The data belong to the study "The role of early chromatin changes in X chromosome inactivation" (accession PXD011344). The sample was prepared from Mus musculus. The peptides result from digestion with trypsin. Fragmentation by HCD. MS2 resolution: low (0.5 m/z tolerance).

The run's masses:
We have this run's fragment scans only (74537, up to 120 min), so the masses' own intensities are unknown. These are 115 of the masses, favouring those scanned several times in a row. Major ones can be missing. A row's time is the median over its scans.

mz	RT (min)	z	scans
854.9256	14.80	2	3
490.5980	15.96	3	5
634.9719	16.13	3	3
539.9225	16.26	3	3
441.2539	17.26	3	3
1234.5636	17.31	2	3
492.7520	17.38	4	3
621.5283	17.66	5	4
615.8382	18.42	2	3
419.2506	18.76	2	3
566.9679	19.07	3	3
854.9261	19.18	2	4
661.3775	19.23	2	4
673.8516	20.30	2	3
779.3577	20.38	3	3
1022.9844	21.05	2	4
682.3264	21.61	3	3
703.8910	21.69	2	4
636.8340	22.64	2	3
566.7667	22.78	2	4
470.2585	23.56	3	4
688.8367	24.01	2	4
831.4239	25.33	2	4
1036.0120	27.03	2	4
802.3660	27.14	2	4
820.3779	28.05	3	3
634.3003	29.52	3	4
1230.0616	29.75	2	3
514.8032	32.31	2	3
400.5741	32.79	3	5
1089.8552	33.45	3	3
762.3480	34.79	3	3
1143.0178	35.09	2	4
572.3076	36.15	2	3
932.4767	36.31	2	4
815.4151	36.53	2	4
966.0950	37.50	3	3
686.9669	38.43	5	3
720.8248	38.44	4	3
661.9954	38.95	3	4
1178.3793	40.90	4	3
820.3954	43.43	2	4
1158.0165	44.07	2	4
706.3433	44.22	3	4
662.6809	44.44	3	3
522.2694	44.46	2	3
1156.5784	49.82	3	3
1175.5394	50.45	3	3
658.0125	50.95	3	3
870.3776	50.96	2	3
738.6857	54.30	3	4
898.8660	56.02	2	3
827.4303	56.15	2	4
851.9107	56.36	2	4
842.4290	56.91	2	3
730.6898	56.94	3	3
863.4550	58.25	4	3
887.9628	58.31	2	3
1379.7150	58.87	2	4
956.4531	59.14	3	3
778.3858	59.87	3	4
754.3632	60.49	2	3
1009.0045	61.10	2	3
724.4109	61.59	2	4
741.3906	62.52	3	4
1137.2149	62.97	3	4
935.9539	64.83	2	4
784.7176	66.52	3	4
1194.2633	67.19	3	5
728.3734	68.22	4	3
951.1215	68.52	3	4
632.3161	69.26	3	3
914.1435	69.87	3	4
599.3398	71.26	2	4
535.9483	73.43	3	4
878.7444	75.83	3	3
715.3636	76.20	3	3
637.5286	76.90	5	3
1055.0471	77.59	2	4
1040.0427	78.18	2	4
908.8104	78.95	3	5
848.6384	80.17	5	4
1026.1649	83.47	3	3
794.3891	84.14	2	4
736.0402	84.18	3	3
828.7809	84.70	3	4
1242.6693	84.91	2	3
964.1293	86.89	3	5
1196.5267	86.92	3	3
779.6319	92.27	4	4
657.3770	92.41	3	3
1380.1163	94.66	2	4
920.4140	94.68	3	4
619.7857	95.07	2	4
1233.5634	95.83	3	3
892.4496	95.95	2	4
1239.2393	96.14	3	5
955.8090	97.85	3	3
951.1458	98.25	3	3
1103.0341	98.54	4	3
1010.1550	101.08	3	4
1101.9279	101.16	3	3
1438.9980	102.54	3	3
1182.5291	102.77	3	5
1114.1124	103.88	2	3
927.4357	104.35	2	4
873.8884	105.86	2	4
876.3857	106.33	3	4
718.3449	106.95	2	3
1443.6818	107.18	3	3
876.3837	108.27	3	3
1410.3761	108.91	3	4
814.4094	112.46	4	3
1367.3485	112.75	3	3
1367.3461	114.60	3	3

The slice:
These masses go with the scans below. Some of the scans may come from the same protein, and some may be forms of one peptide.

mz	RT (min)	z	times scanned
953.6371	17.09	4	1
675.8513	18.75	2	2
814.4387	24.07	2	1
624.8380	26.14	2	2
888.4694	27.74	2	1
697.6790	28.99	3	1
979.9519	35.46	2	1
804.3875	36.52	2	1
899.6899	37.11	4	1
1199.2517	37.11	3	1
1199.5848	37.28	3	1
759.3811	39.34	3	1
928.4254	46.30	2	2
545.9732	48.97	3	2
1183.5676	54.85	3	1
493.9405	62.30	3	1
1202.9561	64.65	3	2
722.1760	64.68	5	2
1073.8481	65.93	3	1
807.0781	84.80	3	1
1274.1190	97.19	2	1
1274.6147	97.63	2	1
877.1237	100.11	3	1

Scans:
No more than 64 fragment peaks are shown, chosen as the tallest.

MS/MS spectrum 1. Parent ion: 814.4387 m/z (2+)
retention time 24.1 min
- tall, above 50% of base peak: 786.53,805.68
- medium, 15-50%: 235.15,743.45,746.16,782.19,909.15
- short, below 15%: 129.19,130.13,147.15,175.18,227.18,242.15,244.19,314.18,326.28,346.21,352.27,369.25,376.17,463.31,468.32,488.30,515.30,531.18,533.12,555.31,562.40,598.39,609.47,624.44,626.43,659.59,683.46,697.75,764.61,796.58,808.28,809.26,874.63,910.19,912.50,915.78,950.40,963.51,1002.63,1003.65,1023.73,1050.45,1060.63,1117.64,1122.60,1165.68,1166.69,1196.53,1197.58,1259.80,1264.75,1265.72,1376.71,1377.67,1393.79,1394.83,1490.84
Match: HPEVYQHLGVVPPR
ID confidence: 0.99
Protein: Nuclear valosin-containing protein-like (Nvl, Q9DBY8)
Explained peaks: 175.18 (y(1)) | 369.25 (y(3)) | 468.32 (y(4)) | 624.44 (y(6)) | 874.63 (y(8)) | 1002.63 (y(9)) | 1165.68 (y(10)) | 1264.75 (y(11)) | 1393.79 (y(12)) | 1490.84 (y(13)) | 746.16 (y(13)++) | 235.15 (b(2)) | 463.31 (b(4)) | 626.43 (b(5)) | 1259.80 (b(11)) | 352.27 (y(3)-NH3) | 1376.71 (y(12)-NH3) | 346.21 (b(3)-H2O) | 598.39 (a(5)) | 805.68 (parent-H2O++) | 1003.65 (y(9) isotope) | 1166.69 (y(10) isotope) | 1265.72 (y(11) isotope) | 1377.67 (y(12)-NH3 isotope) | 1394.83 (y(12) isotope)

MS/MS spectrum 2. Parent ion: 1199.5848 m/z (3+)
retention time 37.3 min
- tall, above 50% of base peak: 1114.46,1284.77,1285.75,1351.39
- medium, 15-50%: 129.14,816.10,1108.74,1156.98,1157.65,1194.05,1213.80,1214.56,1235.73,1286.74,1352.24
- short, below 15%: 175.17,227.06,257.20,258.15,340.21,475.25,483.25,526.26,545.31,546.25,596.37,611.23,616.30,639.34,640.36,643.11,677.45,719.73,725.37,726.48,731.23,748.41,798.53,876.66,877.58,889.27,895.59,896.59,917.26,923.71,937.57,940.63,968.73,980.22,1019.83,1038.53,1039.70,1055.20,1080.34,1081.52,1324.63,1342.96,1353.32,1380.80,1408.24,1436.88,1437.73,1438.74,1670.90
Match: KKPEIEGLPSEGDQEERLGAEPTSETQDELQR via the M+1 peak
ID confidence: 0.80
Protein: Nuclear valosin-containing protein-like (Nvl, Q9DBY8), if the peptide is right
Explained peaks: 175.17 (y(1)) | 545.31 (y(4)) | 889.27 (y(7)) | 980.22 (y(17)++) | 1108.74 (y(19)++) | 1351.39 (y(24)++) | 257.20 (b(2)) | 129.14 (b(2)++) | 483.25 (b(4)) | 596.37 (b(5)) | 725.37 (b(6)) | 895.59 (b(8)) | 1380.80 (b(13)) | 1156.98 (y(31)+++ or y(20)-H2O++)

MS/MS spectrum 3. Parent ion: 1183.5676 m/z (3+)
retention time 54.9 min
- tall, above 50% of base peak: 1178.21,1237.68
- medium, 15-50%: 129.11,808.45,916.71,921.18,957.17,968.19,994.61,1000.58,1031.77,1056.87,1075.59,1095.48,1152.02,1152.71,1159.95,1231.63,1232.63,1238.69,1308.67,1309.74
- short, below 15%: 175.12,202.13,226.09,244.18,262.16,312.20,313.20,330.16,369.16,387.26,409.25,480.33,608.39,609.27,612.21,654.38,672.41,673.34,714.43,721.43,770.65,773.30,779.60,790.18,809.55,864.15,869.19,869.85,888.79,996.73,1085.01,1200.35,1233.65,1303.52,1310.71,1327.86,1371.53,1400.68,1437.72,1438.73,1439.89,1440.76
Match: NSKGPGMTGTKGDPAGTGPEASLEAGADSVSLQAFSR
ID confidence: 0.99
Protein: RNA-binding protein 10 (Rbm10, Q99KG3)
Explained peaks: 175.12 (y(1)) | 262.16 (y(2)) | 409.25 (y(3)) | 480.33 (y(4)) | 608.39 (y(5)) | 721.43 (y(6)) | 808.45 (y(7)) | 994.61 (y(9)) | 1237.68 (y(12)) | 1308.67 (y(13)) | 1437.72 (y(14)) | 968.19 (y(19)++) | 996.73 (y(20)++) | 1075.59 (y(22)++) | 1159.95 (y(24)++) | 202.13 (b(2)) | 330.16 (b(3)) | 387.26 (b(4)) | 672.41 (b(7)) | 773.30 (b(8)) | 1231.63 (b(13)) | 779.60 (b(17)++) | 921.18 (b(20)++) | 1056.87 (b(23)++) | 244.18 (y(2)-H2O) | 312.20 (b(3)-H2O) | 313.20 (b(3)-NH3) | 369.16 (b(4)-H2O) | 654.38 (b(7)-H2O) | 809.55 (y(7) isotope) | 1232.63 (b(13) isotope) | 1238.69 (y(12) isotope)

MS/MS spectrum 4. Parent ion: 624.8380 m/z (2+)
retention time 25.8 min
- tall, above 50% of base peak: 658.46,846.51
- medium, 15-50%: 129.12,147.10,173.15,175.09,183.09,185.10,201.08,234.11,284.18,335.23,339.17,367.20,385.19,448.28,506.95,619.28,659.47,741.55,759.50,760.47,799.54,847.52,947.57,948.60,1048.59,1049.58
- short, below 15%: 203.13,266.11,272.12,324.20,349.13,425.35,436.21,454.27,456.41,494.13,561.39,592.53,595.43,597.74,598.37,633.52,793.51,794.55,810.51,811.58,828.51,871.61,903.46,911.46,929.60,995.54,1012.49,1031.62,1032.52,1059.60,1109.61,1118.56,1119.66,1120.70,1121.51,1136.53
Match: EATTSTPLLTSK
ID confidence: 0.99
Protein: Nuclear valosin-containing protein-like (Nvl, Q9DBY8)
Explained peaks: 147.10 (y(1)) | 234.11 (y(2)) | 335.23 (y(3)) | 448.28 (y(4)) | 561.39 (y(5)) | 658.46 (y(6)) | 759.50 (y(7)) | 846.51 (y(8)) | 947.57 (y(9)) | 1048.59 (y(10)) | 1119.66 (y(11)) | 201.08 (b(2)) | 129.12 (y(1)-H2O) | 741.55 (y(7)-H2O) | 828.51 (y(8)-H2O) | 929.60 (y(9)-H2O) | 1031.62 (y(10)-NH3) | 183.09 (b(2)-H2O) | 284.18 (b(3)-H2O) | 385.19 (b(4)-H2O) | 173.15 (a(2)) | 659.47 (y(6) isotope) | 847.52 (y(8) isotope) | 948.60 (y(9) isotope) | 1049.58 (y(10) isotope)

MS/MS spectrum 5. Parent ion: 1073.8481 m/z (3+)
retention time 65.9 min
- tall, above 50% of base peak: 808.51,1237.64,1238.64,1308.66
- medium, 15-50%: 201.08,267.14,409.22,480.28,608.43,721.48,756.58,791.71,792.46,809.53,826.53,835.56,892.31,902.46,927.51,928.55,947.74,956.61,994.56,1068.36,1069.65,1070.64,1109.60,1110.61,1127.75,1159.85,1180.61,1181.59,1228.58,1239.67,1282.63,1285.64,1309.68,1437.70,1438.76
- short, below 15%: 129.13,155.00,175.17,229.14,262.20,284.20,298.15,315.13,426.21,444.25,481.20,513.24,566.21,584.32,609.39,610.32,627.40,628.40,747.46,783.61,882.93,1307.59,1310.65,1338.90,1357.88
Compared with scan 3, the neutral mass is about 329.16 Da lighter. The peaks in common include that scan's y(5), y(6), y(7), y(9), y(12), y(13), y(14) and y(24)++. Moved by the same mass, divided by the ion's charge: that scan's b(8) to 444.25 (b(5) here), b(13) to 902.46 (b(10) here), b(20)++ to 756.58 (b(17)++ here), b(23)++ to 892.31 (b(20)++ here).
Match: GPGMTGTKGDPAGTGPEASLEAGADSVSLQAFSR
ID confidence: 0.99
Protein: RNA-binding protein 10 (Rbm10, Q99KG3)
Explained peaks: 175.17 (y(1)) | 262.20 (y(2)) | 409.22 (y(3)) | 480.28 (y(4)) | 608.43 (y(5)) | 721.48 (y(6)) | 808.51 (y(7)) | 994.56 (y(9)) | 1109.60 (y(10)) | 1180.61 (y(11)) | 1237.64 (y(12)) | 1308.66 (y(13)) | 1437.70 (y(14)) | 1159.85 (y(24)++) | 155.00 (b(2)) | 444.25 (b(5)) | 902.46 (b(10)) | 1070.64 (b(12)) | 1228.58 (b(14)) | 1285.64 (b(15)) | 756.58 (b(17)++) | 835.56 (b(19)++) | 892.31 (b(20)++) | 956.61 (b(21)++) | 426.21 (b(5)-H2O) | 584.32 (b(7)-H2O) | 747.46 (b(17)-H2O++) | 826.53 (b(19)-H2O++) | 882.93 (b(20)-H2O++) | 315.13 (a(4)) | 481.20 (y(4) isotope) | 609.39 (y(5) isotope) | 809.53 (y(7) isotope) | 1110.61 (y(10) isotope) | 1181.59 (y(11) isotope) | 1238.64 (y(12) isotope) | 1438.76 (y(14) isotope)

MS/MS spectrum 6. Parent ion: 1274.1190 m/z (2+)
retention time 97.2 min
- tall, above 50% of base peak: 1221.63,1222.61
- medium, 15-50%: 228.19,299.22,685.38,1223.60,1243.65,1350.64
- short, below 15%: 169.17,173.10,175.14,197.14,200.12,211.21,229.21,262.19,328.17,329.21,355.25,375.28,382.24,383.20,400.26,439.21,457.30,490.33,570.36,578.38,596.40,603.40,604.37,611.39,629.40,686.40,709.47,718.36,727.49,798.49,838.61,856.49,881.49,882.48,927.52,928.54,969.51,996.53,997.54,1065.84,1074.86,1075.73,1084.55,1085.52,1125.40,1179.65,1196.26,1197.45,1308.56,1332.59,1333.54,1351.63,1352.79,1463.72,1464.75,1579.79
Match: VQATPVMELDLEPQDYDLDISR
ID confidence: 0.99
Protein: Isoform 2 of Pleckstrin homology domain-containing family A member 7 (Plekha7, Q3UIL6-2) (or a close relative)
Explained peaks: 175.14 (y(1)) | 262.19 (y(2)) | 375.28 (y(3)) | 490.33 (y(4)) | 603.40 (y(5)) | 718.36 (y(6)) | 881.49 (y(7)) | 996.53 (y(8)) | 1221.63 (y(10)) | 1350.64 (y(11)) | 1463.72 (y(12)) | 1074.86 (y(18)++) | 228.19 (b(2)) | 299.22 (b(3)) | 400.26 (b(4)) | 596.40 (b(6)) | 727.49 (b(7)) | 856.49 (b(8)) | 969.51 (b(9)) | 1084.55 (b(10)) | 1332.59 (y(11)-H2O) | 211.21 (b(2)-NH3) | 382.24 (b(4)-H2O) | 578.38 (b(6)-H2O) | 709.47 (b(7)-H2O) | 1179.65 (b(11)-H2O) | 200.12 (a(2)) | 604.37 (y(5) isotope) | 882.48 (y(7) isotope) | 997.54 (y(8) isotope) | 1085.52 (b(10) isotope) | 1222.61 (y(10) isotope) | 1351.63 (y(11) isotope) | 1464.75 (y(12) isotope)

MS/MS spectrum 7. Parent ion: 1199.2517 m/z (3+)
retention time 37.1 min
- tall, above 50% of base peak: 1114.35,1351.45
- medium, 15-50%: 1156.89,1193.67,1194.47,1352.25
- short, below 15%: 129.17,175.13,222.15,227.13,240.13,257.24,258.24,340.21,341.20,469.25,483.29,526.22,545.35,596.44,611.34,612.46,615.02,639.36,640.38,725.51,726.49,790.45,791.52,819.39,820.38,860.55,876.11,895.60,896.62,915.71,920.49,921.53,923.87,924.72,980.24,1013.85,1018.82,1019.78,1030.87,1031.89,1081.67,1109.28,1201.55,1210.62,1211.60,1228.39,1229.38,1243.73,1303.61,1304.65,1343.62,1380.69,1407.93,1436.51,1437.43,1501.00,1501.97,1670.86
Match: KKPEIEGLPSEGDQEERLGAEPTSETQDELQR
ID confidence: 0.90
Protein: Nuclear valosin-containing protein-like (Nvl, Q9DBY8)
Explained peaks: 175.13 (y(1)) | 545.35 (y(4)) | 1303.61 (y(11)) | 915.71 (y(16)++) | 980.24 (y(17)++) | 1351.45 (y(24)++) | 1407.93 (y(25)++) | 1436.51 (y(26)++) | 1501.00 (y(27)++) | 1081.67 (y(29)+++) | 1114.35 (y(30)+++) | 1156.89 (y(31)+++) | 257.24 (b(2)) | 129.17 (b(2)++) | 483.29 (b(4)) | 596.44 (b(5)) | 725.51 (b(6)) | 895.60 (b(8)) | 1380.69 (b(13)) | 819.39 (b(15)++) | 240.13 (b(2)-NH3) | 1193.67 (parent-H2O+++) | 726.49 (b(6) isotope) | 896.62 (b(8) isotope) | 1304.65 (y(11) isotope)

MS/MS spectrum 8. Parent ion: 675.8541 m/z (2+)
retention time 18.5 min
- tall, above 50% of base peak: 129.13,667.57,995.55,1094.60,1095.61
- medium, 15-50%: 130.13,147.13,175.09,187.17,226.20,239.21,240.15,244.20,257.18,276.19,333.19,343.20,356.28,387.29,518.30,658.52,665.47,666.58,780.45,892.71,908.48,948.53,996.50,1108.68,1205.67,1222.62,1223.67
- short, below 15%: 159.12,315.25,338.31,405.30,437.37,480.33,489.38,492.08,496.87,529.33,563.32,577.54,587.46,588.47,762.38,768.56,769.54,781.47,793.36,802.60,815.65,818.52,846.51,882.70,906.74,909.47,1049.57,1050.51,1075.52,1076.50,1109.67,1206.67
Match: KQVSQDFLETR
ID confidence: 0.99
Protein: F-box only protein 34 (Fbxo34, Q80XI1)
Explained peaks: 175.09 (y(1)) | 276.19 (y(2)) | 405.30 (y(3)) | 518.30 (y(4)) | 665.47 (y(5)) | 333.19 (y(5)++) | 780.45 (y(6)) | 908.48 (y(7)) | 995.55 (y(8)) | 1094.60 (y(9)) | 1222.62 (y(10)) | 257.18 (b(2)) | 356.28 (b(3)) | 1075.52 (b(9)) | 762.38 (y(6)-H2O) | 239.21 (b(2)-H2O) | 240.15 (b(2)-NH3) | 338.31 (b(3)-H2O) | 666.58 (parent-H2O++) | 781.47 (y(6) isotope) | 909.47 (y(7) isotope) | 996.50 (y(8) isotope) | 1095.61 (y(9) isotope) | 1223.67 (y(10) isotope)

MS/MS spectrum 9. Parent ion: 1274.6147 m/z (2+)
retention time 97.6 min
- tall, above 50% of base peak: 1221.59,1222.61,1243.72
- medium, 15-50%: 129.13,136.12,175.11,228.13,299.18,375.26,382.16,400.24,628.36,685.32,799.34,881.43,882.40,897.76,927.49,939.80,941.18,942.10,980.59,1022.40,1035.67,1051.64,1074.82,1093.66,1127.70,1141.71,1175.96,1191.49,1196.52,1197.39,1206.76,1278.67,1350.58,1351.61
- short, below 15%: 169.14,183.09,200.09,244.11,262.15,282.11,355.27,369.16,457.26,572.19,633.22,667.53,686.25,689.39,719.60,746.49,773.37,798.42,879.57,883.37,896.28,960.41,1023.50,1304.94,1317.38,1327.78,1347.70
Match: VQATPVMELDLEPQDYDLDISR via the M+1 peak
ID confidence: 0.65
Other candidates: VQATPVMELDLEPQ[Deamidated]DYDLDISR [0.10]
Protein: Isoform 2 of Pleckstrin homology domain-containing family A member 7 (Plekha7, Q3UIL6-2) (or a close relative), if the peptide is right
Explained peaks, taking the likeliest candidate: 175.11 (y(1)) | 262.15 (y(2)) | 375.26 (y(3)) | 881.43 (y(7)) | 1221.59 (y(10)) | 1350.58 (y(11)) | 228.13 (b(2)) | 299.18 (b(3)) | 400.24 (b(4)) | 244.11 (y(2)-H2O) | 282.11 (b(3)-NH3) | 382.16 (b(4)-H2O) | 200.09 (a(2)) | 136.12 (immonium Y) | 1222.61 (y(10) isotope) | 1351.61 (y(11) isotope)

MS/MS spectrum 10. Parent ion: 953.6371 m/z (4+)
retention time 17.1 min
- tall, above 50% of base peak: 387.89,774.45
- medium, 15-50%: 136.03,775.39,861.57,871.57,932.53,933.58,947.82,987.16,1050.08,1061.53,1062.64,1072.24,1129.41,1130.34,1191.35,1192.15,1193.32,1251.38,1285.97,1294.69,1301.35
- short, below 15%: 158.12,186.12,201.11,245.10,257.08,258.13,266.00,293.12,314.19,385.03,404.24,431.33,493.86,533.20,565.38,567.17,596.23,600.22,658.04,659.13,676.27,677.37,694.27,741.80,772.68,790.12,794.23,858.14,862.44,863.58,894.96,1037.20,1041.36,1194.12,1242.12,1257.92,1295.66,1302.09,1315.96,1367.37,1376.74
Match: EYGSQEGKHEYDDSSEEQSAEDSYEASPGSETQR
ID confidence: 0.90
Protein: RNA-binding protein 10 (Rbm10, Q99KG3)
Explained peaks: 404.24 (y(3)) | 533.20 (y(4)) | 677.37 (y(6)) | 774.45 (y(7)) | 387.89 (y(7)++) | 861.57 (y(8)) | 932.53 (y(9)) | 1061.53 (y(10)) | 293.12 (b(2)) | 565.38 (b(5)) | 694.27 (b(6)) | 1050.08 (b(18)++) | 1129.41 (b(20)++) | 1251.38 (b(22)++) | 158.12 (y(1)-NH3) | 676.27 (b(6)-H2O) | 1242.12 (b(22)-H2O++) | 1285.97 (b(23)-H2O++ or b(23)-NH3++) | 1294.69 (b(23)++ or y(12)-NH3) | 136.03 (immonium Y) | 775.39 (y(7) isotope) | 933.58 (y(9) isotope)

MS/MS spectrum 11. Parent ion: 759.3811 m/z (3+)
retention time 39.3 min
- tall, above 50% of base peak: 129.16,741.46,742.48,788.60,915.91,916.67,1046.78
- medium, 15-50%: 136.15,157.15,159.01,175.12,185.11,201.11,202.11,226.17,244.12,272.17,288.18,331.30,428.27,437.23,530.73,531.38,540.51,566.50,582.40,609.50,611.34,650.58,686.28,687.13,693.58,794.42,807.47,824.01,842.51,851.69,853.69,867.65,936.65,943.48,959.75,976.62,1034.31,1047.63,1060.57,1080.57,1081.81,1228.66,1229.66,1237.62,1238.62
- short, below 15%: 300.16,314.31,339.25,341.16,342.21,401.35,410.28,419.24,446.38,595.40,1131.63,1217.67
Match: LASSSPSAPQLPSKMPDYSQGK
ID confidence: 0.99
Protein: PDZ domain-containing protein 2 (Pdzd2, E9Q1M1)
Explained peaks: 419.24 (y(4)) | 582.40 (y(5)) | 794.42 (y(7)) | 1237.62 (y(11)) | 788.60 (y(14)++) | 824.01 (y(15)++) | 867.65 (y(16)++) | 915.91 (y(17)++) | 611.34 (y(17)+++) | 959.75 (y(18)++) | 1046.78 (y(20)++) | 185.11 (b(2)) | 272.17 (b(3)) | 446.38 (b(5)) | 129.16 (y(1)-H2O) | 341.16 (b(4)-H2O) | 428.27 (b(5)-H2O) | 157.15 (a(2)) | 244.12 (a(3)) | 136.15 (immonium Y) | 1238.62 (y(11) isotope)

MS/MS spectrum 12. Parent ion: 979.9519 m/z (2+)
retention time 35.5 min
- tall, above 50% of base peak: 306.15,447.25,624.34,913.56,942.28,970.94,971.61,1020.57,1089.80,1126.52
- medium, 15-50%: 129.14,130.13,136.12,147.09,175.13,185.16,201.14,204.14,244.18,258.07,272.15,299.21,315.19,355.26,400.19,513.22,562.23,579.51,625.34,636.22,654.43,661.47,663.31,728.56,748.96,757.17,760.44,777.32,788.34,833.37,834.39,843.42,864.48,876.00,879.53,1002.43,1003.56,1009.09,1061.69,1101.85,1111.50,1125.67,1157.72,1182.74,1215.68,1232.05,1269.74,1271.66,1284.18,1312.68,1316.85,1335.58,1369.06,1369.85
Match: VVRGPDWEWGSQDGGEGK
ID confidence: 0.99
Protein: E3 ubiquitin-protein ligase MIB2 (Mib2, Q8R516)
Explained peaks: 147.09 (y(1)) | 204.14 (y(2)) | 447.25 (y(5)) | 562.23 (y(6)) | 777.32 (y(8)) | 834.39 (y(9)) | 1020.57 (y(10)) | 1335.58 (y(12)) | 355.26 (b(3)) | 624.34 (b(6)) | 1125.67 (b(9)) | 1182.74 (b(10)) | 1269.74 (b(11)) | 129.14 (y(1)-H2O) | 315.19 (y(3)-H2O) | 1002.43 (y(10)-H2O) | 970.94 (parent-H2O++) | 625.34 (b(6) isotope)

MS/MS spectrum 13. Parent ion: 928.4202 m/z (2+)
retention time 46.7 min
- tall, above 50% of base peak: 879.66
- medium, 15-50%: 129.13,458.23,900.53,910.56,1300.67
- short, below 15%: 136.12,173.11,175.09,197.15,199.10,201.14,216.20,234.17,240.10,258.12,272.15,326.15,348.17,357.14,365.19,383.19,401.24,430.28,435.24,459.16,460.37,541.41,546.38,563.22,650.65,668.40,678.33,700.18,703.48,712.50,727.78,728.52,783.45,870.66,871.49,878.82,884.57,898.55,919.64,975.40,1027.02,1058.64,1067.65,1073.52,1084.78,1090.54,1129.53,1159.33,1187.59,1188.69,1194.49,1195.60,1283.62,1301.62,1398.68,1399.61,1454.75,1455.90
Match: KESLPLDLS[Phospho]DDQSNSK
ID confidence: 0.95
Protein: Nuclear valosin-containing protein-like (Nvl, Q9DBY8)
Explained peaks: 234.17 (y(2)) | 348.17 (y(3)) | 435.24 (y(4)) | 563.22 (y(5)) | 678.33 (y(6)) | 1073.52 (y(9)) | 1398.68 (y(12)) | 258.12 (b(2)) | 458.23 (b(4)) | 668.40 (b(6)) | 783.45 (b(7)) | 129.13 (y(1)-H2O) | 216.20 (y(2)-H2O) | 975.40 (y(9)-H3PO4) | 1090.54 (y(10)-H3PO4) | 1283.62 (y(11)-H2O) | 1300.67 (y(12)-H3PO4) | 240.10 (b(2)-H2O) | 1195.60 (b(11)-H3PO4) | 430.28 (a(4)) | 879.66 (parent-H3PO4++) | 919.64 (parent-H2O++) | 459.16 (b(4) isotope) | 1399.61 (y(12) isotope)

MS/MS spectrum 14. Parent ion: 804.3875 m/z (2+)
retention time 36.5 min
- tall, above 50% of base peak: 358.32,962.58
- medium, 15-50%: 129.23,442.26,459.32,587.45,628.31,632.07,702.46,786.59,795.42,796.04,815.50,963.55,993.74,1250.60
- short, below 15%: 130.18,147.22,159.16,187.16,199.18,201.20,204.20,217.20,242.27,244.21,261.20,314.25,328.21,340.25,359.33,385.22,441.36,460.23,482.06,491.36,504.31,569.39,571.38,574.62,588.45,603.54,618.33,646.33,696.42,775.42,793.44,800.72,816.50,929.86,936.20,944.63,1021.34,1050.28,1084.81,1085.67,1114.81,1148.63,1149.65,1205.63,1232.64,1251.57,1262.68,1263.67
Match: ESEGGWFIDKTPGGK
ID confidence: 0.99
Protein: Nuclear valosin-containing protein-like (Nvl, Q9DBY8)
Explained peaks: 147.22 (y(1)) | 204.20 (y(2)) | 261.20 (y(3)) | 358.32 (y(4)) | 459.32 (y(5)) | 587.45 (y(6)) | 702.46 (y(7)) | 815.50 (y(8)) | 962.58 (y(9)) | 482.06 (y(9)++) | 1148.63 (y(10)) | 1205.63 (y(11)) | 603.54 (y(11)++) | 1262.68 (y(12)) | 632.07 (y(12)++) | 696.42 (y(13)++) | 217.20 (b(2)) | 460.23 (b(5)) | 646.33 (b(6)) | 793.44 (b(7)) | 1021.34 (b(9)) | 1250.60 (b(11)) | 129.23 (y(1)-H2O) | 187.16 (y(2)-NH3) | 244.21 (y(3)-NH3) | 340.25 (y(4)-H2O) | 441.36 (y(5)-H2O) | 569.39 (y(6)-H2O) | 944.63 (y(9)-H2O) | 199.18 (b(2)-H2O) | 328.21 (b(3)-H2O) | 385.22 (b(4)-H2O) | 628.31 (b(6)-H2O) | 775.42 (b(7)-H2O) | 1232.64 (b(11)-H2O) | 618.33 (a(6)) | 442.26 (y(5)-NH3 or b(5)-H2O) | 795.42 (parent-H2O++) | 159.16 (immonium W) | 359.33 (y(4) isotope) | 588.45 (y(6) isotope) | 816.50 (y(8) isotope) | 963.55 (y(9) isotope) | 1251.57 (b(11) isotope) | 1263.67 (y(12) isotope)

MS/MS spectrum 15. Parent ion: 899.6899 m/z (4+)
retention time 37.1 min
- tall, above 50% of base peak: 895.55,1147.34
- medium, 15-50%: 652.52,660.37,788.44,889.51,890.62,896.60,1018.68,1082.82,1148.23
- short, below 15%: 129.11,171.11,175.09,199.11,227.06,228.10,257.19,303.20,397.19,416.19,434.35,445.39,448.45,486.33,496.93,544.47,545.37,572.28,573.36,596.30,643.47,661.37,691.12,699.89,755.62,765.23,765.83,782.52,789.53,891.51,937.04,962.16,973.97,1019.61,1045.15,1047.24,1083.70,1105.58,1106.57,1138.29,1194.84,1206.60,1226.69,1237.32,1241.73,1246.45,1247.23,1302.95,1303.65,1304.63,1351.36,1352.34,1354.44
Same neutral mass as scan 7, in a different charge state and at about the same time. Shared peaks include scan 7's b(2), b(2)++, y(1), y(4), y(11) and y(24)++.
Match: KKPEIEGLPSEGDQEERLGAEPTSETQDELQR
ID confidence: 0.99
Protein: Nuclear valosin-containing protein-like (Nvl, Q9DBY8)
Explained peaks: 175.09 (y(1)) | 303.20 (y(2)) | 416.19 (y(3)) | 545.37 (y(4)) | 660.37 (y(5)) | 788.44 (y(6)) | 889.51 (y(7)) | 445.39 (y(7)++) | 1105.58 (y(9)) | 1206.60 (y(10)) | 1303.65 (y(11)) | 652.52 (y(11)++) | 1194.84 (y(21)++) | 1351.36 (y(24)++) | 257.19 (b(2)) | 129.11 (b(2)++) | 782.52 (b(7)) | 448.45 (b(8)++) | 496.93 (b(9)++) | 962.16 (b(17)++) | 1047.24 (b(19)++) | 1082.82 (b(20)++) | 1147.34 (b(21)++) | 765.23 (b(21)+++) | 1246.45 (b(23)++) | 1354.44 (b(25)++) | 1237.32 (b(23)-H2O++) | 643.47 (y(11)-H2O++ or y(5)-NH3) | 1018.68 (b(18)++ or y(8)) | 661.37 (y(5) isotope) | 789.53 (y(6) isotope) | 890.62 (y(7) isotope) | 1106.57 (y(9) isotope) | 1304.63 (y(11) isotope)

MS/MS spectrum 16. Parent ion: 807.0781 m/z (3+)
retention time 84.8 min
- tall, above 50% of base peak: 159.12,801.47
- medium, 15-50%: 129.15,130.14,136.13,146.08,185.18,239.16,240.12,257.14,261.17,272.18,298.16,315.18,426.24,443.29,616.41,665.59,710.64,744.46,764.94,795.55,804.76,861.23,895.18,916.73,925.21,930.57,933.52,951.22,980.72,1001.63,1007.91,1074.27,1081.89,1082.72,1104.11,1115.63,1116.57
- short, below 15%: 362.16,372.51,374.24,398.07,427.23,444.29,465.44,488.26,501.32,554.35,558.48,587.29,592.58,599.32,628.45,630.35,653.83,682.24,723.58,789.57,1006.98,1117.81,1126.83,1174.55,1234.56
Match: QQWQQLYDTLNAWKQNLNK
ID confidence: 0.99
Protein: Eukaryotic translation initiation factor 3 subunit M (Eif3m, Q99JX4)
Explained peaks: 261.17 (y(2)) | 374.24 (y(3)) | 488.26 (y(4)) | 616.41 (y(5)) | 744.46 (y(6)) | 930.57 (y(7)) | 1001.63 (y(8)) | 501.32 (y(8)++) | 1115.63 (y(9)) | 558.48 (y(9)++) | 665.59 (y(11)++) | 804.76 (y(13)++) | 861.23 (y(14)++) | 925.21 (y(15)++) | 257.14 (b(2)) | 443.29 (b(3)) | 599.32 (y(5)-NH3) | 239.16 (b(2)-H2O) | 240.12 (b(2)-NH3) | 426.24 (b(3)-NH3) | 554.35 (b(4)-NH3) | 682.24 (b(5)-NH3) | 587.29 (b(9)-H2O++) | 129.15 (y(1)-H2O or b(2)++) | 801.47 (parent-H2O+++) | 136.13 (immonium Y) | 159.12 (immonium W) | 1116.57 (y(9) isotope)

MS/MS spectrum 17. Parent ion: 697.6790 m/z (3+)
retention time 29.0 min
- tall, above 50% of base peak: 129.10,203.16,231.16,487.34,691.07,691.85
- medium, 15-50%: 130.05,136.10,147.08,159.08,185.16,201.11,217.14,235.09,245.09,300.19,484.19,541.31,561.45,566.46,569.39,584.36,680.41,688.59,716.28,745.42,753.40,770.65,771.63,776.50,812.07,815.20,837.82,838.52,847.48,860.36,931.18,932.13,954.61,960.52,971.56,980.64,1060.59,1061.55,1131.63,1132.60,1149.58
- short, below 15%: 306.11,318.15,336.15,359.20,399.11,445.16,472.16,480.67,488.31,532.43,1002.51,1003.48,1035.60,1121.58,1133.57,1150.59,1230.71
Match: TESVDEAEVATVDNVKQEK
ID confidence: 0.90
Protein: FIGNL1-interacting regulator of recombination and mitosis (Firrm, Q3TQQ9)
Explained peaks: 147.08 (y(1)) | 532.43 (y(4)) | 745.42 (y(6)) | 860.36 (y(7)) | 1060.59 (y(9)) | 1131.63 (y(10)) | 566.46 (y(10)++) | 1230.71 (y(11)) | 680.41 (y(12)++) | 716.28 (y(13)++) | 837.82 (y(15)++) | 931.18 (y(17)++) | 231.16 (b(2)) | 318.15 (b(3)) | 960.52 (b(9)) | 129.10 (y(1)-H2O) | 300.19 (b(3)-H2O) | 203.16 (a(2)) | 480.67 (b(9)++ or y(8)++) | 1061.55 (y(9) isotope)

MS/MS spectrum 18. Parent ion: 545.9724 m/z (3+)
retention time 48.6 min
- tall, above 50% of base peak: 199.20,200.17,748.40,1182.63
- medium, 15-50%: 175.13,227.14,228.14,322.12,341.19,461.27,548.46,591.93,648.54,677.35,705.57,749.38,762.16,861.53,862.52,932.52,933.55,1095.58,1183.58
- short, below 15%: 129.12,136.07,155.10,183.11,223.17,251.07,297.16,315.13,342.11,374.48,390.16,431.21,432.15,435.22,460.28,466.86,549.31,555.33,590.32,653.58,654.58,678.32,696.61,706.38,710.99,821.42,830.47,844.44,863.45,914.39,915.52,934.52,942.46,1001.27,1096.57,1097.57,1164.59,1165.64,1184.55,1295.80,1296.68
Match: IINISYALASEASKR
ID confidence: 0.99
Protein: Isoform 2 of Pleckstrin homology domain-containing family A member 7 (Plekha7, Q3UIL6-2) (or a close relative)
Explained peaks: 175.13 (y(1)) | 390.16 (y(3)) | 461.27 (y(4)) | 590.32 (y(5)) | 677.35 (y(6)) | 748.40 (y(7)) | 861.53 (y(8)) | 431.21 (y(8)++) | 932.52 (y(9)) | 466.86 (y(9)++) | 1095.58 (y(10)) | 548.46 (y(10)++) | 1182.63 (y(11)) | 591.93 (y(11)++) | 1295.80 (y(12)) | 648.54 (y(12)++) | 705.57 (y(13)++) | 762.16 (y(14)++) | 227.14 (b(2)) | 341.19 (b(3)) | 915.52 (y(9)-NH3) | 1165.64 (y(11)-NH3) | 199.20 (a(2)) | 136.07 (immonium Y) | 678.32 (y(6) isotope) | 749.38 (y(7) isotope) | 862.52 (y(8) isotope) | 933.55 (y(9) isotope) | 1096.57 (y(10) isotope) | 1183.58 (y(11) isotope) | 1296.68 (y(12) isotope)

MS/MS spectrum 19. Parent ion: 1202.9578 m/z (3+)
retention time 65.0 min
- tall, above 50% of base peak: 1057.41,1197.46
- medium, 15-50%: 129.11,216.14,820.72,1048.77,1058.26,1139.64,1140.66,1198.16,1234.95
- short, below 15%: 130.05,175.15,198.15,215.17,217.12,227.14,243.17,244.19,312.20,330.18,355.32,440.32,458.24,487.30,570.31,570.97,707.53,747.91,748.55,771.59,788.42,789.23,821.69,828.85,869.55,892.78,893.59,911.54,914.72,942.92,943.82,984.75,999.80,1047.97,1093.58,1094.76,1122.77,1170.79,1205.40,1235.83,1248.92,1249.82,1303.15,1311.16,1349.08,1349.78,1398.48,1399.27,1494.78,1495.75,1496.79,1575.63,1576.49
Match: ELSKPEKVSIPERYVELDPEEPPSLEELQAR
ID confidence: 0.90
Protein: Isoform 2 of Pleckstrin homology domain-containing family A member 7 (Plekha7, Q3UIL6-2) (or a close relative)
Explained peaks: 175.15 (y(1)) | 487.30 (y(4)) | 244.19 (y(4)++) | 1139.64 (y(10)) | 570.31 (y(10)++) | 1494.78 (y(13)) | 1248.92 (y(21)++) | 1349.08 (y(23)++) | 1398.48 (y(24)++) | 1575.63 (y(27)++) | 243.17 (b(2)) | 330.18 (b(3)) | 458.24 (b(4)) | 911.54 (b(8)) | 828.85 (b(14)++) | 942.92 (b(16)++) | 999.80 (b(17)++) | 1234.95 (b(21)++) | 312.20 (b(3)-H2O) | 440.32 (b(4)-H2O) | 869.55 (b(15)-H2O++) | 215.17 (a(2)) | 1057.41 (y(18)++ or b(18)++) | 1093.58 (b(10)-H2O or y(28)+++) | 1140.66 (y(10) isotope) | 1495.75 (y(13) isotope)

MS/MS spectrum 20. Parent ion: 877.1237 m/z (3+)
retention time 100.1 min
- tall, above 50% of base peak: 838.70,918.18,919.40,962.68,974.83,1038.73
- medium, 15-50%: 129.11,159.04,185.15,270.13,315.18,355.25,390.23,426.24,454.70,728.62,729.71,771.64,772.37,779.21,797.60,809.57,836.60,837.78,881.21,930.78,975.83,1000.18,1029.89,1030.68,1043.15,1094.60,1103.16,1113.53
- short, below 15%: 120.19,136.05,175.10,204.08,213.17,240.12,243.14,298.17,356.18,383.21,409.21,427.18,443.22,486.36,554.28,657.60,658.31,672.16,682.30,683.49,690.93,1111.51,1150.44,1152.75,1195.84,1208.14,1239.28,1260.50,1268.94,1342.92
Match: [Gln->pyro-Glu]-QQWQQLYDTLNAWKQNLNKVK
ID confidence: 0.99
Protein: Eukaryotic translation initiation factor 3 subunit M (Eif3m, Q99JX4)
Explained peaks: 1342.92 (y(11)) | 672.16 (y(11)++) | 728.62 (y(12)++) | 779.21 (y(13)++) | 836.60 (y(14)++) | 918.18 (y(15)++) | 974.83 (y(16)++) | 1038.73 (y(17)++) | 1195.84 (y(19)++) | 797.60 (y(19)+++) | 240.12 (b(2)) | 426.24 (b(3)) | 554.28 (b(4)) | 682.30 (b(5)) | 129.11 (y(1)-H2O) | 409.21 (b(3)-NH3) | 486.36 (y(8)++ or y(12)+++) | 136.05 (immonium Y) | 159.04 (immonium W)

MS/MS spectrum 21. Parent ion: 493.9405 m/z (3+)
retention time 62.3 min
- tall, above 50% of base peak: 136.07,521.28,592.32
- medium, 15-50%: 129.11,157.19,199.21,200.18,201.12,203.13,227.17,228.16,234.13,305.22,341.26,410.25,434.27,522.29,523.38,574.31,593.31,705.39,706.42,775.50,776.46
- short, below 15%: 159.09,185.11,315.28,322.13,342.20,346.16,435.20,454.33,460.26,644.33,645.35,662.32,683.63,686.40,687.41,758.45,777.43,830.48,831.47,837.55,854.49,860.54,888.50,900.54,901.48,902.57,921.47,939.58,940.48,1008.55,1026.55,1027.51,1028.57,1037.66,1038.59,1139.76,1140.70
Relative to scan 18, the neutral mass is about 156.10 Da lighter. Shared peaks include scan 18's b(2) and b(3). Shifted by that mass: that scan's y(3) to 234.13 (y(2) here), y(4) to 305.22 (y(3) here), y(5) to 434.27 (y(4) here), y(6) to 521.28 (y(5) here), y(7) to 592.32 (y(6) here).
Match: IINISYALASEASK
ID confidence: 0.99
Protein: Isoform 2 of Pleckstrin homology domain-containing family A member 7 (Plekha7, Q3UIL6-2) (or a close relative)
Explained peaks: 234.13 (y(2)) | 305.22 (y(3)) | 434.27 (y(4)) | 521.28 (y(5)) | 592.32 (y(6)) | 705.39 (y(7)) | 776.46 (y(8)) | 939.58 (y(9)) | 1026.55 (y(10)) | 227.17 (b(2)) | 341.26 (b(3)) | 454.33 (b(4)) | 775.50 (b(7)) | 888.50 (b(8)) | 129.11 (y(1)-H2O) | 574.31 (y(6)-H2O) | 1008.55 (y(10)-H2O) | 686.40 (b(6)-H2O) | 199.21 (a(2)) | 860.54 (a(8)) | 687.41 (b(6)-NH3 or y(7)-H2O) | 758.45 (y(8)-H2O or b(7)-NH3) | 136.07 (immonium Y) | 522.29 (y(5) isotope) | 593.31 (y(6) isotope) | 706.42 (y(7) isotope) | 777.43 (y(8) isotope) | 940.48 (y(9) isotope) | 1027.51 (y(10) isotope)

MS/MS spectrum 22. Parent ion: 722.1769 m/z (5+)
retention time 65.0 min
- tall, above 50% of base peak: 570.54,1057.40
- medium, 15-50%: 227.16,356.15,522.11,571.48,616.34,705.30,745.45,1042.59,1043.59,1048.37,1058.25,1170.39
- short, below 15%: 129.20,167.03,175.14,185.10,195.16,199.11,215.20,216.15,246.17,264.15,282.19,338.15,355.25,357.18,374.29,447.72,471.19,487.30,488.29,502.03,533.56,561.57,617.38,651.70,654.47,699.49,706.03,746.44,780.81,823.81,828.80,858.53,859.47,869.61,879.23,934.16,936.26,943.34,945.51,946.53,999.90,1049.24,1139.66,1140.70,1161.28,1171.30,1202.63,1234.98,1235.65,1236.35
The same neutral mass as scan 19, at another charge and at about the same time. Shared peaks include scan 19's b(16)++, b(17)++, b(21)++, y(1), y(4), y(10) and y(10)++.
Match: ELSKPEKVSIPERYVELDPEEPPSLEELQAR
ID confidence: 0.98
Protein: Isoform 2 of Pleckstrin homology domain-containing family A member 7 (Plekha7, Q3UIL6-2) (or a close relative)
Explained peaks: 175.14 (y(1)) | 246.17 (y(2)) | 374.29 (y(3)) | 487.30 (y(4)) | 616.34 (y(5)) | 745.45 (y(6)) | 858.53 (y(7)) | 945.51 (y(8)) | 1042.59 (y(9)) | 522.11 (y(9)++) | 1139.66 (y(10)) | 570.54 (y(10)++) | 699.49 (y(12)++) | 943.34 (b(16)++) | 999.90 (b(17)++) | 705.30 (b(18)+++) | 1170.39 (b(20)++) | 780.81 (b(20)+++) | 1234.98 (b(21)++) | 823.81 (b(21)+++) | 356.15 (y(3)-H2O) | 869.61 (b(15)-H2O++) | 934.16 (b(16)-H2O++) | 1161.28 (b(20)-H2O++) | 215.20 (a(2)) | 1057.40 (b(18)++ or y(18)++) | 488.29 (y(4) isotope) | 617.38 (y(5) isotope) | 746.44 (y(6) isotope) | 859.47 (y(7) isotope) | 946.53 (y(8) isotope) | 1043.59 (y(9) isotope) | 1140.70 (y(10) isotope)

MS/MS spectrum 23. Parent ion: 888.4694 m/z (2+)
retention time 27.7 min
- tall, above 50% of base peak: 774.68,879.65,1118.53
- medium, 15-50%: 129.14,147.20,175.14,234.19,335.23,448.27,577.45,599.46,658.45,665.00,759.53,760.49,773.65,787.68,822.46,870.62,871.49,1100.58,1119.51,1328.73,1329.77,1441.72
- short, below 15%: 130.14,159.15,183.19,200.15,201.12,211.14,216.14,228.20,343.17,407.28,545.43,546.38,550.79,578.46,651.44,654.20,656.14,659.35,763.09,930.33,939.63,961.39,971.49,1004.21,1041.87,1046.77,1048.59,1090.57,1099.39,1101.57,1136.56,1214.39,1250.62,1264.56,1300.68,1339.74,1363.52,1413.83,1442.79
Compared with scan 4, the neutral mass is about 527.26 Da heavier. Recurring here: that scan's y(1), y(2), y(3), y(4), y(6), y(7) and y(10).
Match: WGQREATTSTPLLTSK
ID confidence: 0.99
Protein: Nuclear valosin-containing protein-like (Nvl, Q9DBY8)
Explained peaks: 147.20 (y(1)) | 234.19 (y(2)) | 335.23 (y(3)) | 448.27 (y(4)) | 658.45 (y(6)) | 759.53 (y(7)) | 1048.59 (y(10)) | 930.33 (b(8)) | 1118.53 (b(10)) | 1328.73 (b(12)) | 665.00 (b(12)++) | 1441.72 (b(13)) | 129.14 (y(1)-H2O) | 1100.58 (b(10)-H2O) | 1090.57 (a(10)) | 1300.68 (a(12)) | 1413.83 (a(13)) | 216.14 (a(2) or y(2)-H2O) | 879.65 (parent-H2O++) | 659.35 (y(6) isotope) | 1329.77 (b(12) isotope) | 1442.79 (b(13) isotope)

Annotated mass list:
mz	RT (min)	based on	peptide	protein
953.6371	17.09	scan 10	EYGSQEGKHEYDDSSEEQSAEDSYEASPGSETQR	Rbm10
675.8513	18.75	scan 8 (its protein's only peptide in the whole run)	KQVSQDFLETR	Fbxo34 (rests on one peptide)
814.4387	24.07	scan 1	HPEVYQHLGVVPPR	Nvl
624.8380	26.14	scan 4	EATTSTPLLTSK	Nvl
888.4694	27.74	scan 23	WGQREATTSTPLLTSK	Nvl
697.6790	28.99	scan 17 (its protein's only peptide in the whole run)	TESVDEAEVATVDNVKQEK	Firrm (rests on one peptide)
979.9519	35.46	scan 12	VVRGPDWEWGSQDGGEGK	Mib2
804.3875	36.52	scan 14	ESEGGWFIDKTPGGK	Nvl
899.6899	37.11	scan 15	KKPEIEGLPSEGDQEERLGAEPTSETQDELQR	Nvl
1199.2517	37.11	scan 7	KKPEIEGLPSEGDQEERLGAEPTSETQDELQR	Nvl
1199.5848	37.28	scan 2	KKPEIEGLPSEGDQEERLGAEPTSETQDELQR via the M+1 peak (uncertain)	Nvl, if the peptide is right
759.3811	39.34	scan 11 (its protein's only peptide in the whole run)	LASSSPSAPQLPSKMPDYSQGK	Pdzd2 (rests on one peptide)
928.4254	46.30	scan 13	KESLPLDLS[Phospho]DDQSNSK	Nvl
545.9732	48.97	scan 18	IINISYALASEASKR	Plekha7 (or a close relative)
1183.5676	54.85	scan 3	NSKGPGMTGTKGDPAGTGPEASLEAGADSVSLQAFSR	Rbm10
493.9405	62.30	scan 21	IINISYALASEASK	Plekha7 (or a close relative)
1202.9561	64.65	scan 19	ELSKPEKVSIPERYVELDPEEPPSLEELQAR	Plekha7 (or a close relative)
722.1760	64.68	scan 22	ELSKPEKVSIPERYVELDPEEPPSLEELQAR	Plekha7 (or a close relative)
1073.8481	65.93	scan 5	GPGMTGTKGDPAGTGPEASLEAGADSVSLQAFSR	Rbm10
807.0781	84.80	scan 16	QQWQQLYDTLNAWKQNLNK	Eif3m
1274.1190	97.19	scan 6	VQATPVMELDLEPQDYDLDISR	Plekha7 (or a close relative)
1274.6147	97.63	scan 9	VQATPVMELDLEPQDYDLDISR via the M+1 peak (uncertain)	Plekha7 (or a close relative), if the peptide is right
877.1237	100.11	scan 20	[Gln->pyro-Glu]-QQWQQLYDTLNAWKQNLNKVK	Eif3m

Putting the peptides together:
- Scans 1, 4, 7, 13, 14, 15 and 23: 6 peptides of Nuclear valosin-containing protein-like (Nvl, Q9DBY8). These scans cover residues 140-155, 167-197, 285-298 and 498-529 of its 855 residues. Scan 2 may belong here too.
- Scans 3, 5 and 10: 3 peptides of RNA-binding protein 10 (Rbm10, Q99KG3). These scans cover residues 47-80 and 461-497 of its 930 residues.
- Scans 6, 18, 19, 21 and 22: 4 peptides of Isoform 2 of Pleckstrin homology domain-containing family A member 7 (Plekha7, Q3UIL6-2). These scans cover residues 1146-1198 and 1240-1254 of its 1266 residues. Each could also come from a close relative. Scan 9 may belong here too.
- Scans 16 and 20: 2 peptides of Eukaryotic translation initiation factor 3 subunit M (Eif3m, Q99JX4). These scans cover residues 345-365 of its 374 residues.